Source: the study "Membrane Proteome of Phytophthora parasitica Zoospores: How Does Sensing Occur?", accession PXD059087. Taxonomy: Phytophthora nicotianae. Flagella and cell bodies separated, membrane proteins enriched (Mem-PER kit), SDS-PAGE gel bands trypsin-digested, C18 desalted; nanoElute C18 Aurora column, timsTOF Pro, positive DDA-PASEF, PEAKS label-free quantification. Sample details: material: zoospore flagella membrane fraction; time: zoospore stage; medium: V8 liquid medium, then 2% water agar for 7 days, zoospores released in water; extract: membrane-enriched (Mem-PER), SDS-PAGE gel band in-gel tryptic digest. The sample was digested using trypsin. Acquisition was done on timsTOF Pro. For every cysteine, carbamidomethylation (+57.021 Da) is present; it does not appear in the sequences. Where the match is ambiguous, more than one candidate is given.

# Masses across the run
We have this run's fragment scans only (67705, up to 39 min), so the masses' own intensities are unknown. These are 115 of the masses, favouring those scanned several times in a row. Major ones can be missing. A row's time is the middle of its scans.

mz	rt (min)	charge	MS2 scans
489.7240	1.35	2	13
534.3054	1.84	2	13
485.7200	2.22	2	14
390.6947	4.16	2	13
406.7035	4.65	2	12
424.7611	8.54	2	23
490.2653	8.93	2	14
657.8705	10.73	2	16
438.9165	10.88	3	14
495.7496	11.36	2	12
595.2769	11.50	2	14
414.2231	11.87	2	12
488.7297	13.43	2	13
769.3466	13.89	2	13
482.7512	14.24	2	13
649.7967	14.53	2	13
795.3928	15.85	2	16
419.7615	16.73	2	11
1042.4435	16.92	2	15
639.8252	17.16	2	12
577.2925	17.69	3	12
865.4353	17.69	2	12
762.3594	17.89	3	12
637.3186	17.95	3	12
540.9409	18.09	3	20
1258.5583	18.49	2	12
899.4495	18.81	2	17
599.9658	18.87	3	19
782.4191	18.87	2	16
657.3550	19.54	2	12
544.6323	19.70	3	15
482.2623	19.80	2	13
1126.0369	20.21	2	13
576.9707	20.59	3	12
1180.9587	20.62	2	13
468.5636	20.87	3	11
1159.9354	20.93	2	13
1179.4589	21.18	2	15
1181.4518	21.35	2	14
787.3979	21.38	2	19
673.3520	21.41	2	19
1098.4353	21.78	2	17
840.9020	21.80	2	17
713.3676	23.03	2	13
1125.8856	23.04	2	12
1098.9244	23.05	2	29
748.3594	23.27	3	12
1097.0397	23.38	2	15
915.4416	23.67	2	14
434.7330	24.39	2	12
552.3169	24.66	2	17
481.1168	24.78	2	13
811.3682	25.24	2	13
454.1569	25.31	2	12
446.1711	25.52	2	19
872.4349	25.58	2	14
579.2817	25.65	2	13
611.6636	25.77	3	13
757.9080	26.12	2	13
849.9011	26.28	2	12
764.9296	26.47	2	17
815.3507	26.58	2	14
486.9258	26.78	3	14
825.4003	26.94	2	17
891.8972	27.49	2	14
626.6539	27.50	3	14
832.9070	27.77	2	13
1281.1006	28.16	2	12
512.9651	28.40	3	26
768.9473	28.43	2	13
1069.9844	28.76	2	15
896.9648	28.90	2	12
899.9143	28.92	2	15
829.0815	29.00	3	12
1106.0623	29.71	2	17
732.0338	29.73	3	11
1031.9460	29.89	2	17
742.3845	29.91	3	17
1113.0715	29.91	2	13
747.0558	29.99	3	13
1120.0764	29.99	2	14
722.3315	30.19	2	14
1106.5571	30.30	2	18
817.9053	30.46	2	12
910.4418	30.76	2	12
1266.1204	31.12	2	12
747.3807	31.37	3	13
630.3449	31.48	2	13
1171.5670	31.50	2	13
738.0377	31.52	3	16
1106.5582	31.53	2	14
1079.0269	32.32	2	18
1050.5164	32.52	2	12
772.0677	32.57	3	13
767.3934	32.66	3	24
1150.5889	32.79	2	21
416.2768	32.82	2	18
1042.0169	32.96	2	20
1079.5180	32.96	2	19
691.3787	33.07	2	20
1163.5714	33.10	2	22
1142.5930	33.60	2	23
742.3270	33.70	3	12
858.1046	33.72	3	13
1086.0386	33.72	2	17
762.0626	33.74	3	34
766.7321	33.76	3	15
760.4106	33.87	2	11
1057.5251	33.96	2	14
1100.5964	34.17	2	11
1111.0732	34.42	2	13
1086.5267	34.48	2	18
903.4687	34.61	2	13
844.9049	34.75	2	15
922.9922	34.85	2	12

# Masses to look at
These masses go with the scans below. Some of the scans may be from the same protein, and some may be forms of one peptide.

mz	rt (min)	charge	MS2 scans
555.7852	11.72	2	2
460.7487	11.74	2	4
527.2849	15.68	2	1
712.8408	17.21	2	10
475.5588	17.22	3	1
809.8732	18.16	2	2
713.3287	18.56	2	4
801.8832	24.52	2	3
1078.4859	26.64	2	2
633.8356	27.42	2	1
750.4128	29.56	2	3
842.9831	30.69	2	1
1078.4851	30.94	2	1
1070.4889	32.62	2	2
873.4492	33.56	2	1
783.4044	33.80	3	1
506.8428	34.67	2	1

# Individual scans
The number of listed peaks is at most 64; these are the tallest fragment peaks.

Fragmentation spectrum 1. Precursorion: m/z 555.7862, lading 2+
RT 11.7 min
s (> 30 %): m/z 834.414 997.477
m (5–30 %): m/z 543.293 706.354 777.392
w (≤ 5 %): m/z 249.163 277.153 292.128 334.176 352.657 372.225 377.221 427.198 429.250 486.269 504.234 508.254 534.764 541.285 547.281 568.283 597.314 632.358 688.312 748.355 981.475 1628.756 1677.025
Assigned peaks: {"y6+": 706.35, "y7+ +Q": 834.41, "y8+ +Y": 997.48, "b2+ +LY": 277.15, "a2+": 249.16, "a3+": 377.22, "YQ internal": 292.13}
Best hit: LYQEAVEMK (prob. 0.35) / LYGTQFPER (prob. 0.15) / something unlisted (prob. 0.50)
From: Centrosomin N-terminal motif 1 domain-containing protein (L917_20857, W2JZI9), if the peptide is right

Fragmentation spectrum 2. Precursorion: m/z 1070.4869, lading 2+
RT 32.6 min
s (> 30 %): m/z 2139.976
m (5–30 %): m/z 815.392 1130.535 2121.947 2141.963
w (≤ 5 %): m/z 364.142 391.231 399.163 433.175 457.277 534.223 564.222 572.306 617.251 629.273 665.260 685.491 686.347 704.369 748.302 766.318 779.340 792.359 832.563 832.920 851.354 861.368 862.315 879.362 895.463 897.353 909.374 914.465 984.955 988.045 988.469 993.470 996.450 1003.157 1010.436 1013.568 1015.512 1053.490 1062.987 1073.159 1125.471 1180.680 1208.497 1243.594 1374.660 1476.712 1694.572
Assigned peaks: {"y4+": 457.28, "y5+ +D": 572.31, "y6+ +N": 686.35, "y7+ +E": 815.39, "y8+ +V": 914.47, "y9+ +T": 1015.51, "y10+ +D": 1130.54, "y12+ +ML": 1374.66, "b4+": 433.18, "b5+ +M": 564.22, "b6+ +T": 665.26, "b7+ +T": 766.32, "b8+ +M": 897.35, "b9+ +L": 1010.44, "b10+ +D": 1125.47, "y18-NH3++": 996.45, "b7-H2O+": 748.30, "b11-H2O+": 1208.50, "parent+": 2139.98}
Best hit: MTAEMTTMLDTVENDPNVK (prob. 0.99)
From: Trifunctional enzyme subunit alpha, mitochondrial (L914_02429, W2LUA9)

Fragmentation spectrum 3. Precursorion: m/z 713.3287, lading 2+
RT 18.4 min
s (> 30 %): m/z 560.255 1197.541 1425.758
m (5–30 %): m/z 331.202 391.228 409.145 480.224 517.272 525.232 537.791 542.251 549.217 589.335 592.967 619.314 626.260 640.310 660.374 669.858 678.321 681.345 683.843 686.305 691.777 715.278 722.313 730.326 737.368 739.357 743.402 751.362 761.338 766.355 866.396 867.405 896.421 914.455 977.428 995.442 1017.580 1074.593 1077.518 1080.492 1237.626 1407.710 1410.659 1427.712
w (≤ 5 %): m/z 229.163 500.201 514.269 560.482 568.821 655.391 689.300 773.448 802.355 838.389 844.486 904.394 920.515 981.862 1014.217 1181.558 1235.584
Assigned peaks: {"y5+": 517.27, "y7+ +GY": 737.37, "y8+ +E": 866.40, "y9+ +E": 995.44, "y11+ +TT": 1197.54, "b5+": 560.26, "b6+ +E": 689.30, "y9-H2O+": 977.43, "b5-H2O+": 542.25}
Best hit: DLTTEEGYAAAQ(deam)R (prob. 0.75) / something unlisted (prob. 0.25)
From: Endoribonuclease L-PSP/chorismate mutase-like domain-containing protein (L914_00093, W2JYG1), if the peptide is right

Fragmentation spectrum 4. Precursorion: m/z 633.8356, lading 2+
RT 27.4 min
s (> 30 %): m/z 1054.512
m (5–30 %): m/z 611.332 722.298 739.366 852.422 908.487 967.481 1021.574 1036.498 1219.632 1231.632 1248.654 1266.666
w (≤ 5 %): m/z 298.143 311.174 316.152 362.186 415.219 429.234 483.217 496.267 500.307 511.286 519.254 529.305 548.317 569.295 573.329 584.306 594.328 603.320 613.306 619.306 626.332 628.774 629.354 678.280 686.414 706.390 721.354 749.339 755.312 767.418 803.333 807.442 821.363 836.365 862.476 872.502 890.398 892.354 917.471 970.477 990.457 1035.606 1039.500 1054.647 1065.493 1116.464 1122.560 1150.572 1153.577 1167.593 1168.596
Assigned peaks: {"y6+": 739.37, "y8+ +DL": 967.48, "y9+ +S": 1054.51, "y10+ +L": 1167.59, "y10++": 584.31, "b4+": 415.22, "y6-H2O+": 721.35, "y9-H2O+": 1036.50, "y9-NH3++": 519.25, "y10-NH3+": 1150.57, "parent+": 1266.67, "LSD-H2O internal": 298.14, "LSD internal": 316.15, "LSDL internal": 429.23, "y10+ 13C": 1168.60}
Best hit: VLSDLENYVSK (prob. 0.99)
From: Trifunctional enzyme subunit alpha, mitochondrial (L914_02429, W2LUA9)

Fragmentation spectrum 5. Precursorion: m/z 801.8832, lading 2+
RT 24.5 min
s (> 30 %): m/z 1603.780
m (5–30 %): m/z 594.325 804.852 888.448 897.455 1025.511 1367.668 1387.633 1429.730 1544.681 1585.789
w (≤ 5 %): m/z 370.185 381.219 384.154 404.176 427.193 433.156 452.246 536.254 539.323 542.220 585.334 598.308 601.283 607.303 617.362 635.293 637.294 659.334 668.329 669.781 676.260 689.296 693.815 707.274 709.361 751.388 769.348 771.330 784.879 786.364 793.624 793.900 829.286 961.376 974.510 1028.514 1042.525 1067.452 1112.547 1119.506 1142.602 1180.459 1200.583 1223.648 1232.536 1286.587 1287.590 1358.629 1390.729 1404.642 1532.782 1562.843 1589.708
Assigned peaks: {"y4+": 536.25, "y5+ +T": 637.29, "y7+ +FL": 897.46, "y9+ +GA": 1025.51, "y10+ +S": 1112.55, "y12+ +SS": 1286.59, "b5+": 404.18, "y12-NH3++": 635.29, "y12+ 13C": 1287.59}
Best hit: SSAASSSGAFLTMETR (prob. 0.80) / something unlisted (prob. 0.20)
From: Trifunctional enzyme subunit alpha, mitochondrial (L914_02429, W2LUA9), if the peptide is right

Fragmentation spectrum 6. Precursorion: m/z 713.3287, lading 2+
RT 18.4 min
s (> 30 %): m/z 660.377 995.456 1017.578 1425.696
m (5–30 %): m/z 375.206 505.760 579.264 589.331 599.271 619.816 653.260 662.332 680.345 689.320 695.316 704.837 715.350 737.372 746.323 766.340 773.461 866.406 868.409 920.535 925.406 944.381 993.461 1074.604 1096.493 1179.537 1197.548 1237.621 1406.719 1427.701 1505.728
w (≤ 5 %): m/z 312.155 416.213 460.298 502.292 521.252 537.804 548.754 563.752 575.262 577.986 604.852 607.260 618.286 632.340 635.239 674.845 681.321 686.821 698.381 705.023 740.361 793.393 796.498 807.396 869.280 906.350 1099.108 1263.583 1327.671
Assigned peaks: {"y3+ +AQ(deam)R": 375.21, "y6+ +YAA": 680.35, "y7+ +G": 737.37, "y8+ +E": 866.41, "y9+ +E": 995.46, "y10+ +T": 1096.49, "y10++": 548.75, "y11+ +T": 1197.55, "y11++": 599.27, "b7+": 746.32, "y11-H2O+": 1179.54, "b3-H2O+": 312.16}
Best hit: DLTTEEGYAAAQ(deam)R (prob. 0.95)
From: Endoribonuclease L-PSP/chorismate mutase-like domain-containing protein (L914_00093, W2JYG1)

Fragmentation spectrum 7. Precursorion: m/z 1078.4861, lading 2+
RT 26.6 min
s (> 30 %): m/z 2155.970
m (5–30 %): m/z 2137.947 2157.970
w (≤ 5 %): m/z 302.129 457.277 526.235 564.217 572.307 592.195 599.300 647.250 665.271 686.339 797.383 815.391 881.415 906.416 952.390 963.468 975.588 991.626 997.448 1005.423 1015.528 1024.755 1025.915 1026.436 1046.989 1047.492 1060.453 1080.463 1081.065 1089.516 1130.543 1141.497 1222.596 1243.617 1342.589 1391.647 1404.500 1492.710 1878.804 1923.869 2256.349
Relative to scan 2, the neutral mass is about 16.00 Da heavier. Recurring here: that scan's b5+, b6+, y4+, y5+, y6+, y7+ and y10+. Moved by the same mass: that scan's b9+ to 1026.44.
Assigned peaks: {"y4+": 457.28, "y5+ +D": 572.31, "y6+ +N": 686.34, "y7+ +E": 815.39, "y10+ +DTV": 1130.54, "y11+ +L": 1243.62, "y17+": 1923.87, "b5+": 564.22, "b6+ +T": 665.27, "b9+ +TM(ox)L": 1026.44, "y7-H2O+": 797.38, "b6-H2O+": 647.25, "parent+": 2155.97}
Best hit: MTAEMTTM(ox)LDTVENDPNVK (prob. 0.90)
From: Trifunctional enzyme subunit alpha, mitochondrial (L914_02429, W2LUA9)

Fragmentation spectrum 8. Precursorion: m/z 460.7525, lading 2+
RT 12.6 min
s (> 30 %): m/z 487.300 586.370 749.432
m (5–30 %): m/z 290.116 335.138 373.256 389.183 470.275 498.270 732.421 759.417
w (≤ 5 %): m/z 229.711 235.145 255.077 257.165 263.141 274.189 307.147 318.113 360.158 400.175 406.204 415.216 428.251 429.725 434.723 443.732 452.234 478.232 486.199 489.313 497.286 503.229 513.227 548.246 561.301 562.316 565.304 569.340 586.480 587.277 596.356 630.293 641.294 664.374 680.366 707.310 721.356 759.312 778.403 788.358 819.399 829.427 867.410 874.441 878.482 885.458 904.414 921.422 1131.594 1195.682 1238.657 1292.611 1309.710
Assigned peaks: {"y2+ +VR": 274.19, "y3+ +V": 373.26, "y4+ +N": 487.30, "y5+ +V": 586.37, "y6+ +Y": 749.43, "b3+ +GNY": 335.14, "b5+ +VN": 548.25, "y2-NH3+": 257.17, "y4-NH3+": 470.28, "y5-NH3+": 569.34, "b3-NH3+": 318.11, "b6-NH3+": 630.29, "parent-NH3++": 452.23, "YV-CO internal": 235.15, "YV internal": 263.14}
Best hit: GNYVNVVR (prob. 0.99)
From: Endoribonuclease L-PSP/chorismate mutase-like domain-containing protein (L914_00093, W2JYG1)

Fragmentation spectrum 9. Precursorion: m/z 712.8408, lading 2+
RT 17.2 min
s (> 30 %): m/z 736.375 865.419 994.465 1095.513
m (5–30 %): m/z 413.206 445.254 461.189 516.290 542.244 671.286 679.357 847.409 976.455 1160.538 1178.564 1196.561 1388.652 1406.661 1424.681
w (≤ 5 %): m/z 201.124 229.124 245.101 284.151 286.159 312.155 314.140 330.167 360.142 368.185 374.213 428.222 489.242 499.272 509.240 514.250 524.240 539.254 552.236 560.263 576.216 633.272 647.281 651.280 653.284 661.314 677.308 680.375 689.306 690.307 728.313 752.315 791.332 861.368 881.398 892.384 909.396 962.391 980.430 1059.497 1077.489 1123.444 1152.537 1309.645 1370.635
Against scan 6, the neutral mass is about 0.98 Da lighter. Moved by the same mass: scan 6's y6+ to 679.36, y8+ to 865.42, y9+ to 994.47, y10+ to 1095.51, y11+ to 1196.56.
Assigned peaks: {"y3+ +AQR": 374.21, "y4+ +A": 445.25, "y5+ +A": 516.29, "y6+ +Y": 679.36, "y7+ +G": 736.38, "y8+ +E": 865.42, "y9+ +E": 994.47, "y10+ +T": 1095.51, "y11+ +T": 1196.56, "y12+ +L": 1309.65, "b2+ +DL": 229.12, "b3+ +T": 330.17, "b5+ +TE": 560.26, "b6+ +E": 689.31, "b8+ +GY": 909.40, "b9+ +A": 980.43, "y4-NH3+": 428.22, "y5-NH3+": 499.27, "y8-H2O+": 847.41, "y9-H2O+": 976.46, "y10-H2O+": 1077.49, "y10-H2O++": 539.25, "y11-H2O+": 1178.56, "b3-H2O+": 312.16, "b4-H2O+": 413.21, "b5-H2O+": 542.24, "b6-H2O+": 671.29, "b7-H2O+": 728.31, "a2+": 201.12, "a8+": 881.40, "parent+": 1424.68, "TEE internal": 360.14, "TTEE internal": 461.19}
Best hit: DLTTEEGYAAAQR (prob. 0.99)
From: Endoribonuclease L-PSP/chorismate mutase-like domain-containing protein (L914_00093, W2JYG1)

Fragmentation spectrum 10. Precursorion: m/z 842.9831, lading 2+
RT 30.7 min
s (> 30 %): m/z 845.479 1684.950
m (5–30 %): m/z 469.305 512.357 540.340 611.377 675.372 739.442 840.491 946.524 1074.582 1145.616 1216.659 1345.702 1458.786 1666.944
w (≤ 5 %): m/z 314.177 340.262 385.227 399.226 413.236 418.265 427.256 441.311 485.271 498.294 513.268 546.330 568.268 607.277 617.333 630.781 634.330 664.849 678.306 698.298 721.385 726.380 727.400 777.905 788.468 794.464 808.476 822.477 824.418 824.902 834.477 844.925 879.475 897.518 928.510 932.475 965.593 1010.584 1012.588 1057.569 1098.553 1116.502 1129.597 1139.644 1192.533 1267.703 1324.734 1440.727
Assigned peaks: {"y4+": 418.27, "y5+ +Q": 546.33, "y6+ +E": 675.37, "y7+ +I": 788.47, "y8+ +G": 845.48, "y9+ +T": 946.52, "y10+ +Q": 1074.58, "y11+ +A": 1145.62, "y12+ +A": 1216.66, "y13+ +E": 1345.70, "y14+ +L": 1458.79, "b3+ +LIL": 340.26, "b4+ +E": 469.31, "b5+ +A": 540.34, "b6+ +A": 611.38, "b7+ +Q": 739.44, "b8+ +T": 840.49, "b9+ +G": 897.52, "b10+ +I": 1010.58, "b11+ +E": 1139.64, "b12+ +Q": 1267.70, "b13+ +G": 1324.73, "y9-H2O+": 928.51, "y10-NH3+": 1057.57, "y13-NH3++": 664.85, "y14-NH3++": 721.39, "b8-H2O+": 822.48, "a4+": 441.31, "parent-NH3++": 834.48, "parent+": 1684.95, "ILEA internal": 427.26}
Best hit: LILEAAQTGIEQGITK (prob. 0.50) / LILEAAQTGIEQGLTK (prob. 0.50)
From: Trifunctional enzyme subunit alpha, mitochondrial (L914_02429, W2LUA9)

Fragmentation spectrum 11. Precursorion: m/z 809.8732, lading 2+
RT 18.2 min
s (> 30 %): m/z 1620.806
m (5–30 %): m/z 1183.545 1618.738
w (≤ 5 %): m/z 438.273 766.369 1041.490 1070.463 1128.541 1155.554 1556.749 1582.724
Assigned peaks: {"y6+": 766.37, "y9+ +GAF": 1041.49, "y10+ +S": 1128.54, "parent+": 1618.74}
Best hit: SSAASSSGAFLTM(ox)ETR (prob. 0.60) / something unlisted (prob. 0.40)
From: Trifunctional enzyme subunit alpha, mitochondrial (L914_02429, W2LUA9), if the peptide is right

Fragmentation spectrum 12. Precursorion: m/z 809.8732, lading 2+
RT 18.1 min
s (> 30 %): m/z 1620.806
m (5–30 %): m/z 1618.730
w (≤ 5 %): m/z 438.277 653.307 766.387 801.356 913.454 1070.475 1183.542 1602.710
Assigned peaks: {"y6+": 766.39, "y7+ +F": 913.45, "parent-NH3++": 801.36, "parent+": 1618.73}
Best hit: SSAASSSGAFLTM(ox)ETR (prob. 0.60) / something unlisted (prob. 0.40)
From: Trifunctional enzyme subunit alpha, mitochondrial (L914_02429, W2LUA9), if the peptide is right

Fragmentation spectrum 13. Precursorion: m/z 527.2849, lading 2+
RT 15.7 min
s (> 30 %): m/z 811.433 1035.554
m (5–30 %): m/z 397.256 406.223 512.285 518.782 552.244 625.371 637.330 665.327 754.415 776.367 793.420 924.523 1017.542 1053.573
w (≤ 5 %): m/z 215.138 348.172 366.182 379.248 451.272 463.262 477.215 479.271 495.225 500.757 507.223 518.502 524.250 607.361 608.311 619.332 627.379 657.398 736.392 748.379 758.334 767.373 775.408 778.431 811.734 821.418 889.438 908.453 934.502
Assigned peaks: {"y3+ +HIK": 397.26, "y4+ +D": 512.29, "y5+ +L": 625.37, "y6+ +E": 754.42, "y7+ +G": 811.43, "y7++": 406.22, "y8+ +L": 924.52, "y3-H2O+": 379.25, "y5-H2O+": 607.36, "y7-H2O+": 793.42, "b7-H2O+": 776.37, "b8-H2O+": 889.44, "a2+": 215.14, "LDH internal": 366.18, "ELDH internal": 495.23}
Best hit: ELGELDHIK (prob. 0.99)
From: Endoribonuclease L-PSP/chorismate mutase-like domain-containing protein (L914_00093, W2JYG1)

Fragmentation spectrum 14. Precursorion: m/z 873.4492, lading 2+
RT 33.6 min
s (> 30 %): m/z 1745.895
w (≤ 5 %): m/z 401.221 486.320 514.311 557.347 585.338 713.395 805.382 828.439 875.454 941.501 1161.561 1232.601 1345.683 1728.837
Assigned peaks: {"y7+": 805.38, "y11+": 1161.56, "y12+ +A": 1232.60, "y13+ +I": 1345.68, "b4+": 401.22, "b5+ +I": 514.31, "b6+ +A": 585.34, "b8+ +GA": 713.40, "b9+ +D": 828.44, "b10+ +I": 941.50, "a6+": 557.35, "parent+": 1745.90}
Best hit: PGVFIAGADIAELNACK (prob. 0.90)
From: Trifunctional enzyme subunit alpha, mitochondrial (L914_02429, W2LUA9)

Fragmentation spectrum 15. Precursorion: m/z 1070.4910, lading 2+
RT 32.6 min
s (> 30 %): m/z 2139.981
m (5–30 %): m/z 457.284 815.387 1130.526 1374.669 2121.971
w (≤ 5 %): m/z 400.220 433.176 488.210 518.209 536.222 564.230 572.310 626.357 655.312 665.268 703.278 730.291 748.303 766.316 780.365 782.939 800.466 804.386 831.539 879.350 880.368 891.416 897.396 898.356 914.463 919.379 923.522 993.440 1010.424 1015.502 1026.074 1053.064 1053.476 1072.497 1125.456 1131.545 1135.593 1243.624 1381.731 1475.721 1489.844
Same precursor as scan 2 and at about the same time. Shared peaks include that scan's b10+, y4+, y5+, y7+, y8+, y9+, y10+ and y12+.
Assigned peaks: {"y4+": 457.28, "y5+ +D": 572.31, "y7+ +EN": 815.39, "y8+ +V": 914.46, "y9+ +T": 1015.50, "y10+ +D": 1130.53, "y11+ +L": 1243.62, "y12+ +M": 1374.67, "y13+ +T": 1475.72, "b4+": 433.18, "b5+ +M": 564.23, "b6+ +T": 665.27, "b7+ +T": 766.32, "b9+ +ML": 1010.42, "b10+ +D": 1125.46, "y14-NH3++": 780.37, "b7-H2O+": 748.30, "b8-H2O+": 879.35, "a5+": 536.22, "parent+": 2139.98}
Best hit: MTAEMTTMLDTVENDPNVK (prob. 0.99)
From: Trifunctional enzyme subunit alpha, mitochondrial (L914_02429, W2LUA9)

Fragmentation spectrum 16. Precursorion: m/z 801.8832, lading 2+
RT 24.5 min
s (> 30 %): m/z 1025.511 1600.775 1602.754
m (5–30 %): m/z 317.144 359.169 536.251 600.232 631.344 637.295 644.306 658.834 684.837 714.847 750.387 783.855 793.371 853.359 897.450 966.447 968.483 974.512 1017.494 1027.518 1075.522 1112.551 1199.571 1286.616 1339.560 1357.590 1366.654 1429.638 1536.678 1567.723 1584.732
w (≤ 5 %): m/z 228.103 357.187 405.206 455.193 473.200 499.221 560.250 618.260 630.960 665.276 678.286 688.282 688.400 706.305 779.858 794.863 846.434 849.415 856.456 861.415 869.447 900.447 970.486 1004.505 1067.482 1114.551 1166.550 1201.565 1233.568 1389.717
Assigned peaks: {"y3+ +ETR": 405.21, "y4+ +M": 536.25, "y5+ +T": 637.30, "y6+ +L": 750.39, "y7+ +F": 897.45, "y8+ +A": 968.48, "y9+ +G": 1025.51, "y10+ +S": 1112.55, "y11+ +S": 1199.57, "y12+ +S": 1286.62, "y14++ +AA": 714.85, "b4+": 317.14, "b9+": 706.31, "b10+ +F": 853.36, "b11+ +L": 966.45, "b12+ +T": 1067.48, "b6-H2O+": 473.20, "b9-H2O+": 688.28, "parent-NH3++": 793.37}
Best hit: SSAASSSGAFLTMETR (prob. 0.99)
From: Trifunctional enzyme subunit alpha, mitochondrial (L914_02429, W2LUA9)

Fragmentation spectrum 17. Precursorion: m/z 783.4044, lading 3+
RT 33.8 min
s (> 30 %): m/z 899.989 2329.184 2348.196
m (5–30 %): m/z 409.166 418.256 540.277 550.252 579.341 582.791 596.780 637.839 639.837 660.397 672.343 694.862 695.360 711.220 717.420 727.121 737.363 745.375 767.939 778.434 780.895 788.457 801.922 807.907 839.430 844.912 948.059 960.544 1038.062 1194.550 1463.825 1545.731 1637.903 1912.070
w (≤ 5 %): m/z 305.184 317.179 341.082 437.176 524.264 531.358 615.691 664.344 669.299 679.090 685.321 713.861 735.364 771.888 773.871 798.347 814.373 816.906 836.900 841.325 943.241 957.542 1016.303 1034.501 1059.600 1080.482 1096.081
Assigned peaks: {"y3+ +TGK": 305.18, "y5+ +LI": 531.36, "y6+ +E": 660.40, "y7+ +G": 717.42, "y8+ +A": 788.46, "y10+ +TA": 960.54, "y11+ +V": 1059.60, "y15+": 1463.83, "y16++ +A": 767.94, "y18++ +YT": 899.99, "y19+ +I": 1912.07, "y20++ +Y": 1038.06, "b4+": 437.18, "b5+ +I": 550.25, "b7+ +YT": 814.37, "b11++": 596.78, "b13++ +PV": 694.86, "b14++ +T": 745.38, "b15++ +A": 780.90, "b17++ +AG": 844.91, "b15-H2O++": 771.89}
Best hit: TGDYIYTAGHLPVTAAGELITGK (prob. 0.90)
From: Endoribonuclease L-PSP/chorismate mutase-like domain-containing protein (L914_00093, W2JYG1)

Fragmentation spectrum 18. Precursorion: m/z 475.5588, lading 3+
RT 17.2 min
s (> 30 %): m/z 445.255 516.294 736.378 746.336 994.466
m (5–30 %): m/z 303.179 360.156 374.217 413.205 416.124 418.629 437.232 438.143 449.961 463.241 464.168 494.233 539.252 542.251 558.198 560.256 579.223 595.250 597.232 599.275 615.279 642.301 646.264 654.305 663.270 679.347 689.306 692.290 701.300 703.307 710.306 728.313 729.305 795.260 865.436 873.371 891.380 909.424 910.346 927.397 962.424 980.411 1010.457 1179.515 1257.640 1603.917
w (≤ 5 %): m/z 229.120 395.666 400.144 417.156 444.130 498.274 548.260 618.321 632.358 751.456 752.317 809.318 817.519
Same neutral mass as scan 9, in a different charge state and at about the same time. The peaks in common include that scan's b2+, b5+, b6+, y3+, y4+, y5+, y7+ and y9+.
Assigned peaks: {"y2+ +QR": 303.18, "y3+ +A": 374.22, "y4+ +A": 445.26, "y5+ +A": 516.29, "y7+ +GY": 736.38, "y9+ +EE": 994.47, "y10++ +T": 548.26, "b2+ +DL": 229.12, "b5+ +TTE": 560.26, "b6+ +E": 689.31, "y10-H2O++": 539.25, "b4-H2O+": 413.21, "b5-H2O+": 542.25, "b7-H2O+": 728.31, "b8-H2O+": 891.38, "b9-H2O+": 962.42}
Best hit: DLTTEEGYAAAQR (prob. 0.99)
From: Endoribonuclease L-PSP/chorismate mutase-like domain-containing protein (L914_00093, W2JYG1)

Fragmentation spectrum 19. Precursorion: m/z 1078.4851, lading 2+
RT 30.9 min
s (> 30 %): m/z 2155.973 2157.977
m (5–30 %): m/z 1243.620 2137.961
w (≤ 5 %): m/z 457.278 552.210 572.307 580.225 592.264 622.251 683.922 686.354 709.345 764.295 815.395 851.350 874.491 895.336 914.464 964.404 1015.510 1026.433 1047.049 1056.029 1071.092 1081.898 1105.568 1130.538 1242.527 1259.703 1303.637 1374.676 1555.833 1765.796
The same precursor as scan 7, but 4 min later. A modification may sit on another residue here, which would move the fragments between the two sites. Shared peaks include that scan's b9+, y4+, y5+, y6+, y7+, y10+ and y11+.
Assigned peaks: {"y4+": 457.28, "y5+ +D": 572.31, "y6+ +N": 686.35, "y7+ +E": 815.40, "y8+ +V": 914.46, "y9+ +T": 1015.51, "y10+ +D": 1130.54, "y11+ +L": 1243.62, "y12+ +M": 1374.68, "b9+": 1026.43, "b11+ +DT": 1242.53, "b7-H2O+": 764.30, "b8-H2O+": 895.34, "parent+": 2155.97}
Best hit: MTAEM(ox)TTMLDTVENDPNVK (prob. 0.60) / M(ox)TAEMTTMLDTVENDPNVK (prob. 0.40)
From: Trifunctional enzyme subunit alpha, mitochondrial (L914_02429, W2LUA9)

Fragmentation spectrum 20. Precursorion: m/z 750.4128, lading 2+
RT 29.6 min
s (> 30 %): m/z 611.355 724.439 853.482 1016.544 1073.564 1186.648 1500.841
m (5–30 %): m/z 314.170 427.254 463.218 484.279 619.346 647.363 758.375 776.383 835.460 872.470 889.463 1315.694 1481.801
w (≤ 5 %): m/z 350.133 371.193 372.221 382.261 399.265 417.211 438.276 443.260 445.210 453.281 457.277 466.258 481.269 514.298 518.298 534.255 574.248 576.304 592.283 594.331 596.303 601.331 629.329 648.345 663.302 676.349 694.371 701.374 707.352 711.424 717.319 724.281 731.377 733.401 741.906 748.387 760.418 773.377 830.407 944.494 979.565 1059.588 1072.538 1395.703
Assigned peaks: {"y4+": 372.22, "y5+ +A": 443.26, "y6+ +A": 514.30, "y7+ +P": 611.36, "y8+ +L": 724.44, "y9+ +E": 853.48, "y10+ +Y": 1016.54, "y11+ +G": 1073.56, "y12+ +L": 1186.65, "y13+ +E": 1315.69, "b3+ +LAE": 314.17, "b4+ +L": 427.25, "b5+ +G": 484.28, "b7+ +YE": 776.38, "b8+ +L": 889.46, "y7-NH3+": 594.33, "y9-H2O+": 835.46, "b5-H2O+": 466.26, "b6-H2O+": 629.33, "b7-H2O+": 758.38, "a7+": 748.39, "parent-NH3++": 741.91, "GYE internal": 350.13, "AELG internal": 371.19, "ELGY internal": 463.22}
Best hit: LAELGYELPAAGAPK (prob. 0.99)
From: Endoribonuclease L-PSP/chorismate mutase-like domain-containing protein (L914_00093, W2JYG1)

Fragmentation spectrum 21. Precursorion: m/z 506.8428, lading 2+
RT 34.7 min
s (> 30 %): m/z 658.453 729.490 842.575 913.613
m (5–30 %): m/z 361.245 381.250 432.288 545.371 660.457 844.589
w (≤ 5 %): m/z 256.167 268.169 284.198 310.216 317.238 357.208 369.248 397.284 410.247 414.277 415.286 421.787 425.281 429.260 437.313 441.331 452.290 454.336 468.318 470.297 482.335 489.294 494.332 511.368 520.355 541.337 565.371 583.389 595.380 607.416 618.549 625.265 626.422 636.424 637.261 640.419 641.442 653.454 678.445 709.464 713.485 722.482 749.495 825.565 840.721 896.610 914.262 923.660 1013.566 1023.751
Assigned peaks: {"y3+ +TLK": 361.25, "y4+ +A": 432.29, "y5+ +L": 545.37, "y6+ +L": 658.45, "y7+ +A": 729.49, "y8+ +L": 842.58, "y8++": 421.79, "y9+ +A": 913.61, "b3+ +VAL": 284.20, "b5+ +AL": 468.32, "y4-H2O+": 414.28, "ALA internal": 256.17}
Best hit: VALALLATLK (prob. 0.99)
From: Endoribonuclease L-PSP/chorismate mutase-like domain-containing protein (L914_00093, W2JYG1)

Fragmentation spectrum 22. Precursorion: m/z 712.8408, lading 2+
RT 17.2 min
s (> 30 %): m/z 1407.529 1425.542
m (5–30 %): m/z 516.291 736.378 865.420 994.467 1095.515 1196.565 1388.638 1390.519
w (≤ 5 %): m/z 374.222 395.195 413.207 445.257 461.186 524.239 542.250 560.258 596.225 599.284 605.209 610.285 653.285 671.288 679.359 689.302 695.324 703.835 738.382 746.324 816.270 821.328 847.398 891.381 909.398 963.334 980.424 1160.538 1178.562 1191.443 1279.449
The same precursor as scan 9 and at about the same time. Recurring here: that scan's y4+, y5+, y6+, y7+, y8+, y9+, y10+ and y11+.
Assigned peaks: {"y3+ +AQR": 374.22, "y4+ +A": 445.26, "y5+ +A": 516.29, "y6+ +Y": 679.36, "y7+ +G": 736.38, "y8+ +E": 865.42, "y9+ +E": 994.47, "y10+ +T": 1095.52, "y11+ +T": 1196.57, "b5+": 560.26, "b6+ +E": 689.30, "b7+ +G": 746.32, "b8+ +Y": 909.40, "b9+ +A": 980.42, "y8-H2O+": 847.40, "y11-H2O+": 1178.56, "b4-H2O+": 413.21, "b5-H2O+": 542.25, "b6-H2O+": 671.29, "b8-H2O+": 891.38, "parent-H2O++": 703.84}
Best hit: DLTTEEGYAAAQR (prob. 0.99)
From: Endoribonuclease L-PSP/chorismate mutase-like domain-containing protein (L914_00093, W2JYG1)

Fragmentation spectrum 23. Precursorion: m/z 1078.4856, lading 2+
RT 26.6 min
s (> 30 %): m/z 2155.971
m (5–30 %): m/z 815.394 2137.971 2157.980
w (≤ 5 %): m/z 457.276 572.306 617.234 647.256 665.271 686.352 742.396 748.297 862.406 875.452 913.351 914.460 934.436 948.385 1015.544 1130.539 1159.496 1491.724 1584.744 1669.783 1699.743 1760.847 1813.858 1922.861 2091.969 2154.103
The same precursor as scan 7 and at about the same time. The peaks in common include scan 7's b6+, y4+, y5+, y6+, y7+ and y10+.
Assigned peaks: {"y4+": 457.28, "y5+ +D": 572.31, "y6+ +N": 686.35, "y7+ +E": 815.39, "y8+ +V": 914.46, "y10+ +DT": 1130.54, "y13+ +TM(ox)L": 1491.72, "y15++ +MT": 862.41, "b6+": 665.27, "b8+ +TM(ox)": 913.35, "b6-H2O+": 647.26, "b7-H2O+": 748.30, "parent+": 2155.97}
Best hit: MTAEMTTM(ox)LDTVENDPNVK (prob. 0.99)
From: Trifunctional enzyme subunit alpha, mitochondrial (L914_02429, W2LUA9)

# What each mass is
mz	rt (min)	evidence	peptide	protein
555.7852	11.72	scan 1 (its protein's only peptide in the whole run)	LYQEAVEMK (only a guess)	Centrosomin N-terminal motif 1 domain-containing protein (W2JZI9), if the peptide is right (rests on one peptide)
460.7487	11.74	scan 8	GNYVNVVR	Endoribonuclease L-PSP/chorismate mutase-like domain-containing protein (W2JYG1)
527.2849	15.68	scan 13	ELGELDHIK	Endoribonuclease L-PSP/chorismate mutase-like domain-containing protein (W2JYG1)
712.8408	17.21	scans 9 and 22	DLTTEEGYAAAQR	Endoribonuclease L-PSP/chorismate mutase-like domain-containing protein (W2JYG1)
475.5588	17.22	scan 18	DLTTEEGYAAAQR	Endoribonuclease L-PSP/chorismate mutase-like domain-containing protein (W2JYG1)
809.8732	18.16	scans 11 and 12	SSAASSSGAFLTM(ox)ETR (uncertain)	Trifunctional enzyme subunit alpha, mitochondrial (W2LUA9), if the peptide is right
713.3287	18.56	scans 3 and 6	DLTTEEGYAAAQ(deam)R	Endoribonuclease L-PSP/chorismate mutase-like domain-containing protein (W2JYG1)
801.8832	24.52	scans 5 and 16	SSAASSSGAFLTMETR	Trifunctional enzyme subunit alpha, mitochondrial (W2LUA9)
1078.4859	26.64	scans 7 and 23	MTAEMTTM(ox)LDTVENDPNVK	Trifunctional enzyme subunit alpha, mitochondrial (W2LUA9)
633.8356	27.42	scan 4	VLSDLENYVSK	Trifunctional enzyme subunit alpha, mitochondrial (W2LUA9)
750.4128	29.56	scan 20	LAELGYELPAAGAPK	Endoribonuclease L-PSP/chorismate mutase-like domain-containing protein (W2JYG1)
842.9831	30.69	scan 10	LILEAAQTGIEQGITK (I or L uncertain)	Trifunctional enzyme subunit alpha, mitochondrial (W2LUA9)
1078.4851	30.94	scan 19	MTAEM(ox)TTMLDTVENDPNVK (site uncertain)	Trifunctional enzyme subunit alpha, mitochondrial (W2LUA9)
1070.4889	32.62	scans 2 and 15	MTAEMTTMLDTVENDPNVK	Trifunctional enzyme subunit alpha, mitochondrial (W2LUA9)
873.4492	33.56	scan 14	PGVFIAGADIAELNACK	Trifunctional enzyme subunit alpha, mitochondrial (W2LUA9)
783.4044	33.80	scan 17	TGDYIYTAGHLPVTAAGELITGK	Endoribonuclease L-PSP/chorismate mutase-like domain-containing protein (W2JYG1)
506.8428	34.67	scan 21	VALALLATLK	Endoribonuclease L-PSP/chorismate mutase-like domain-containing protein (W2JYG1)

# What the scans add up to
- Scans 2, 4, 7, 10, 14, 15, 16, 19 and 23: 5 peptides of Trifunctional enzyme subunit alpha, mitochondrial (L914_02429, W2LUA9). These scans cover residues 25-40, 63-81, 90-106, 282-297 and 442-452 of its 747 residues. Scans 5, 11 and 12 may belong here too.
- Scans 6, 8, 9, 13, 17, 18, 20, 21 and 22: 6 peptides of Endoribonuclease L-PSP/chorismate mutase-like domain-containing protein (L914_00093, W2JYG1). These scans cover residues 8-53, 57-79 and 81-89 of its 160 residues. Scan 3 may belong here too.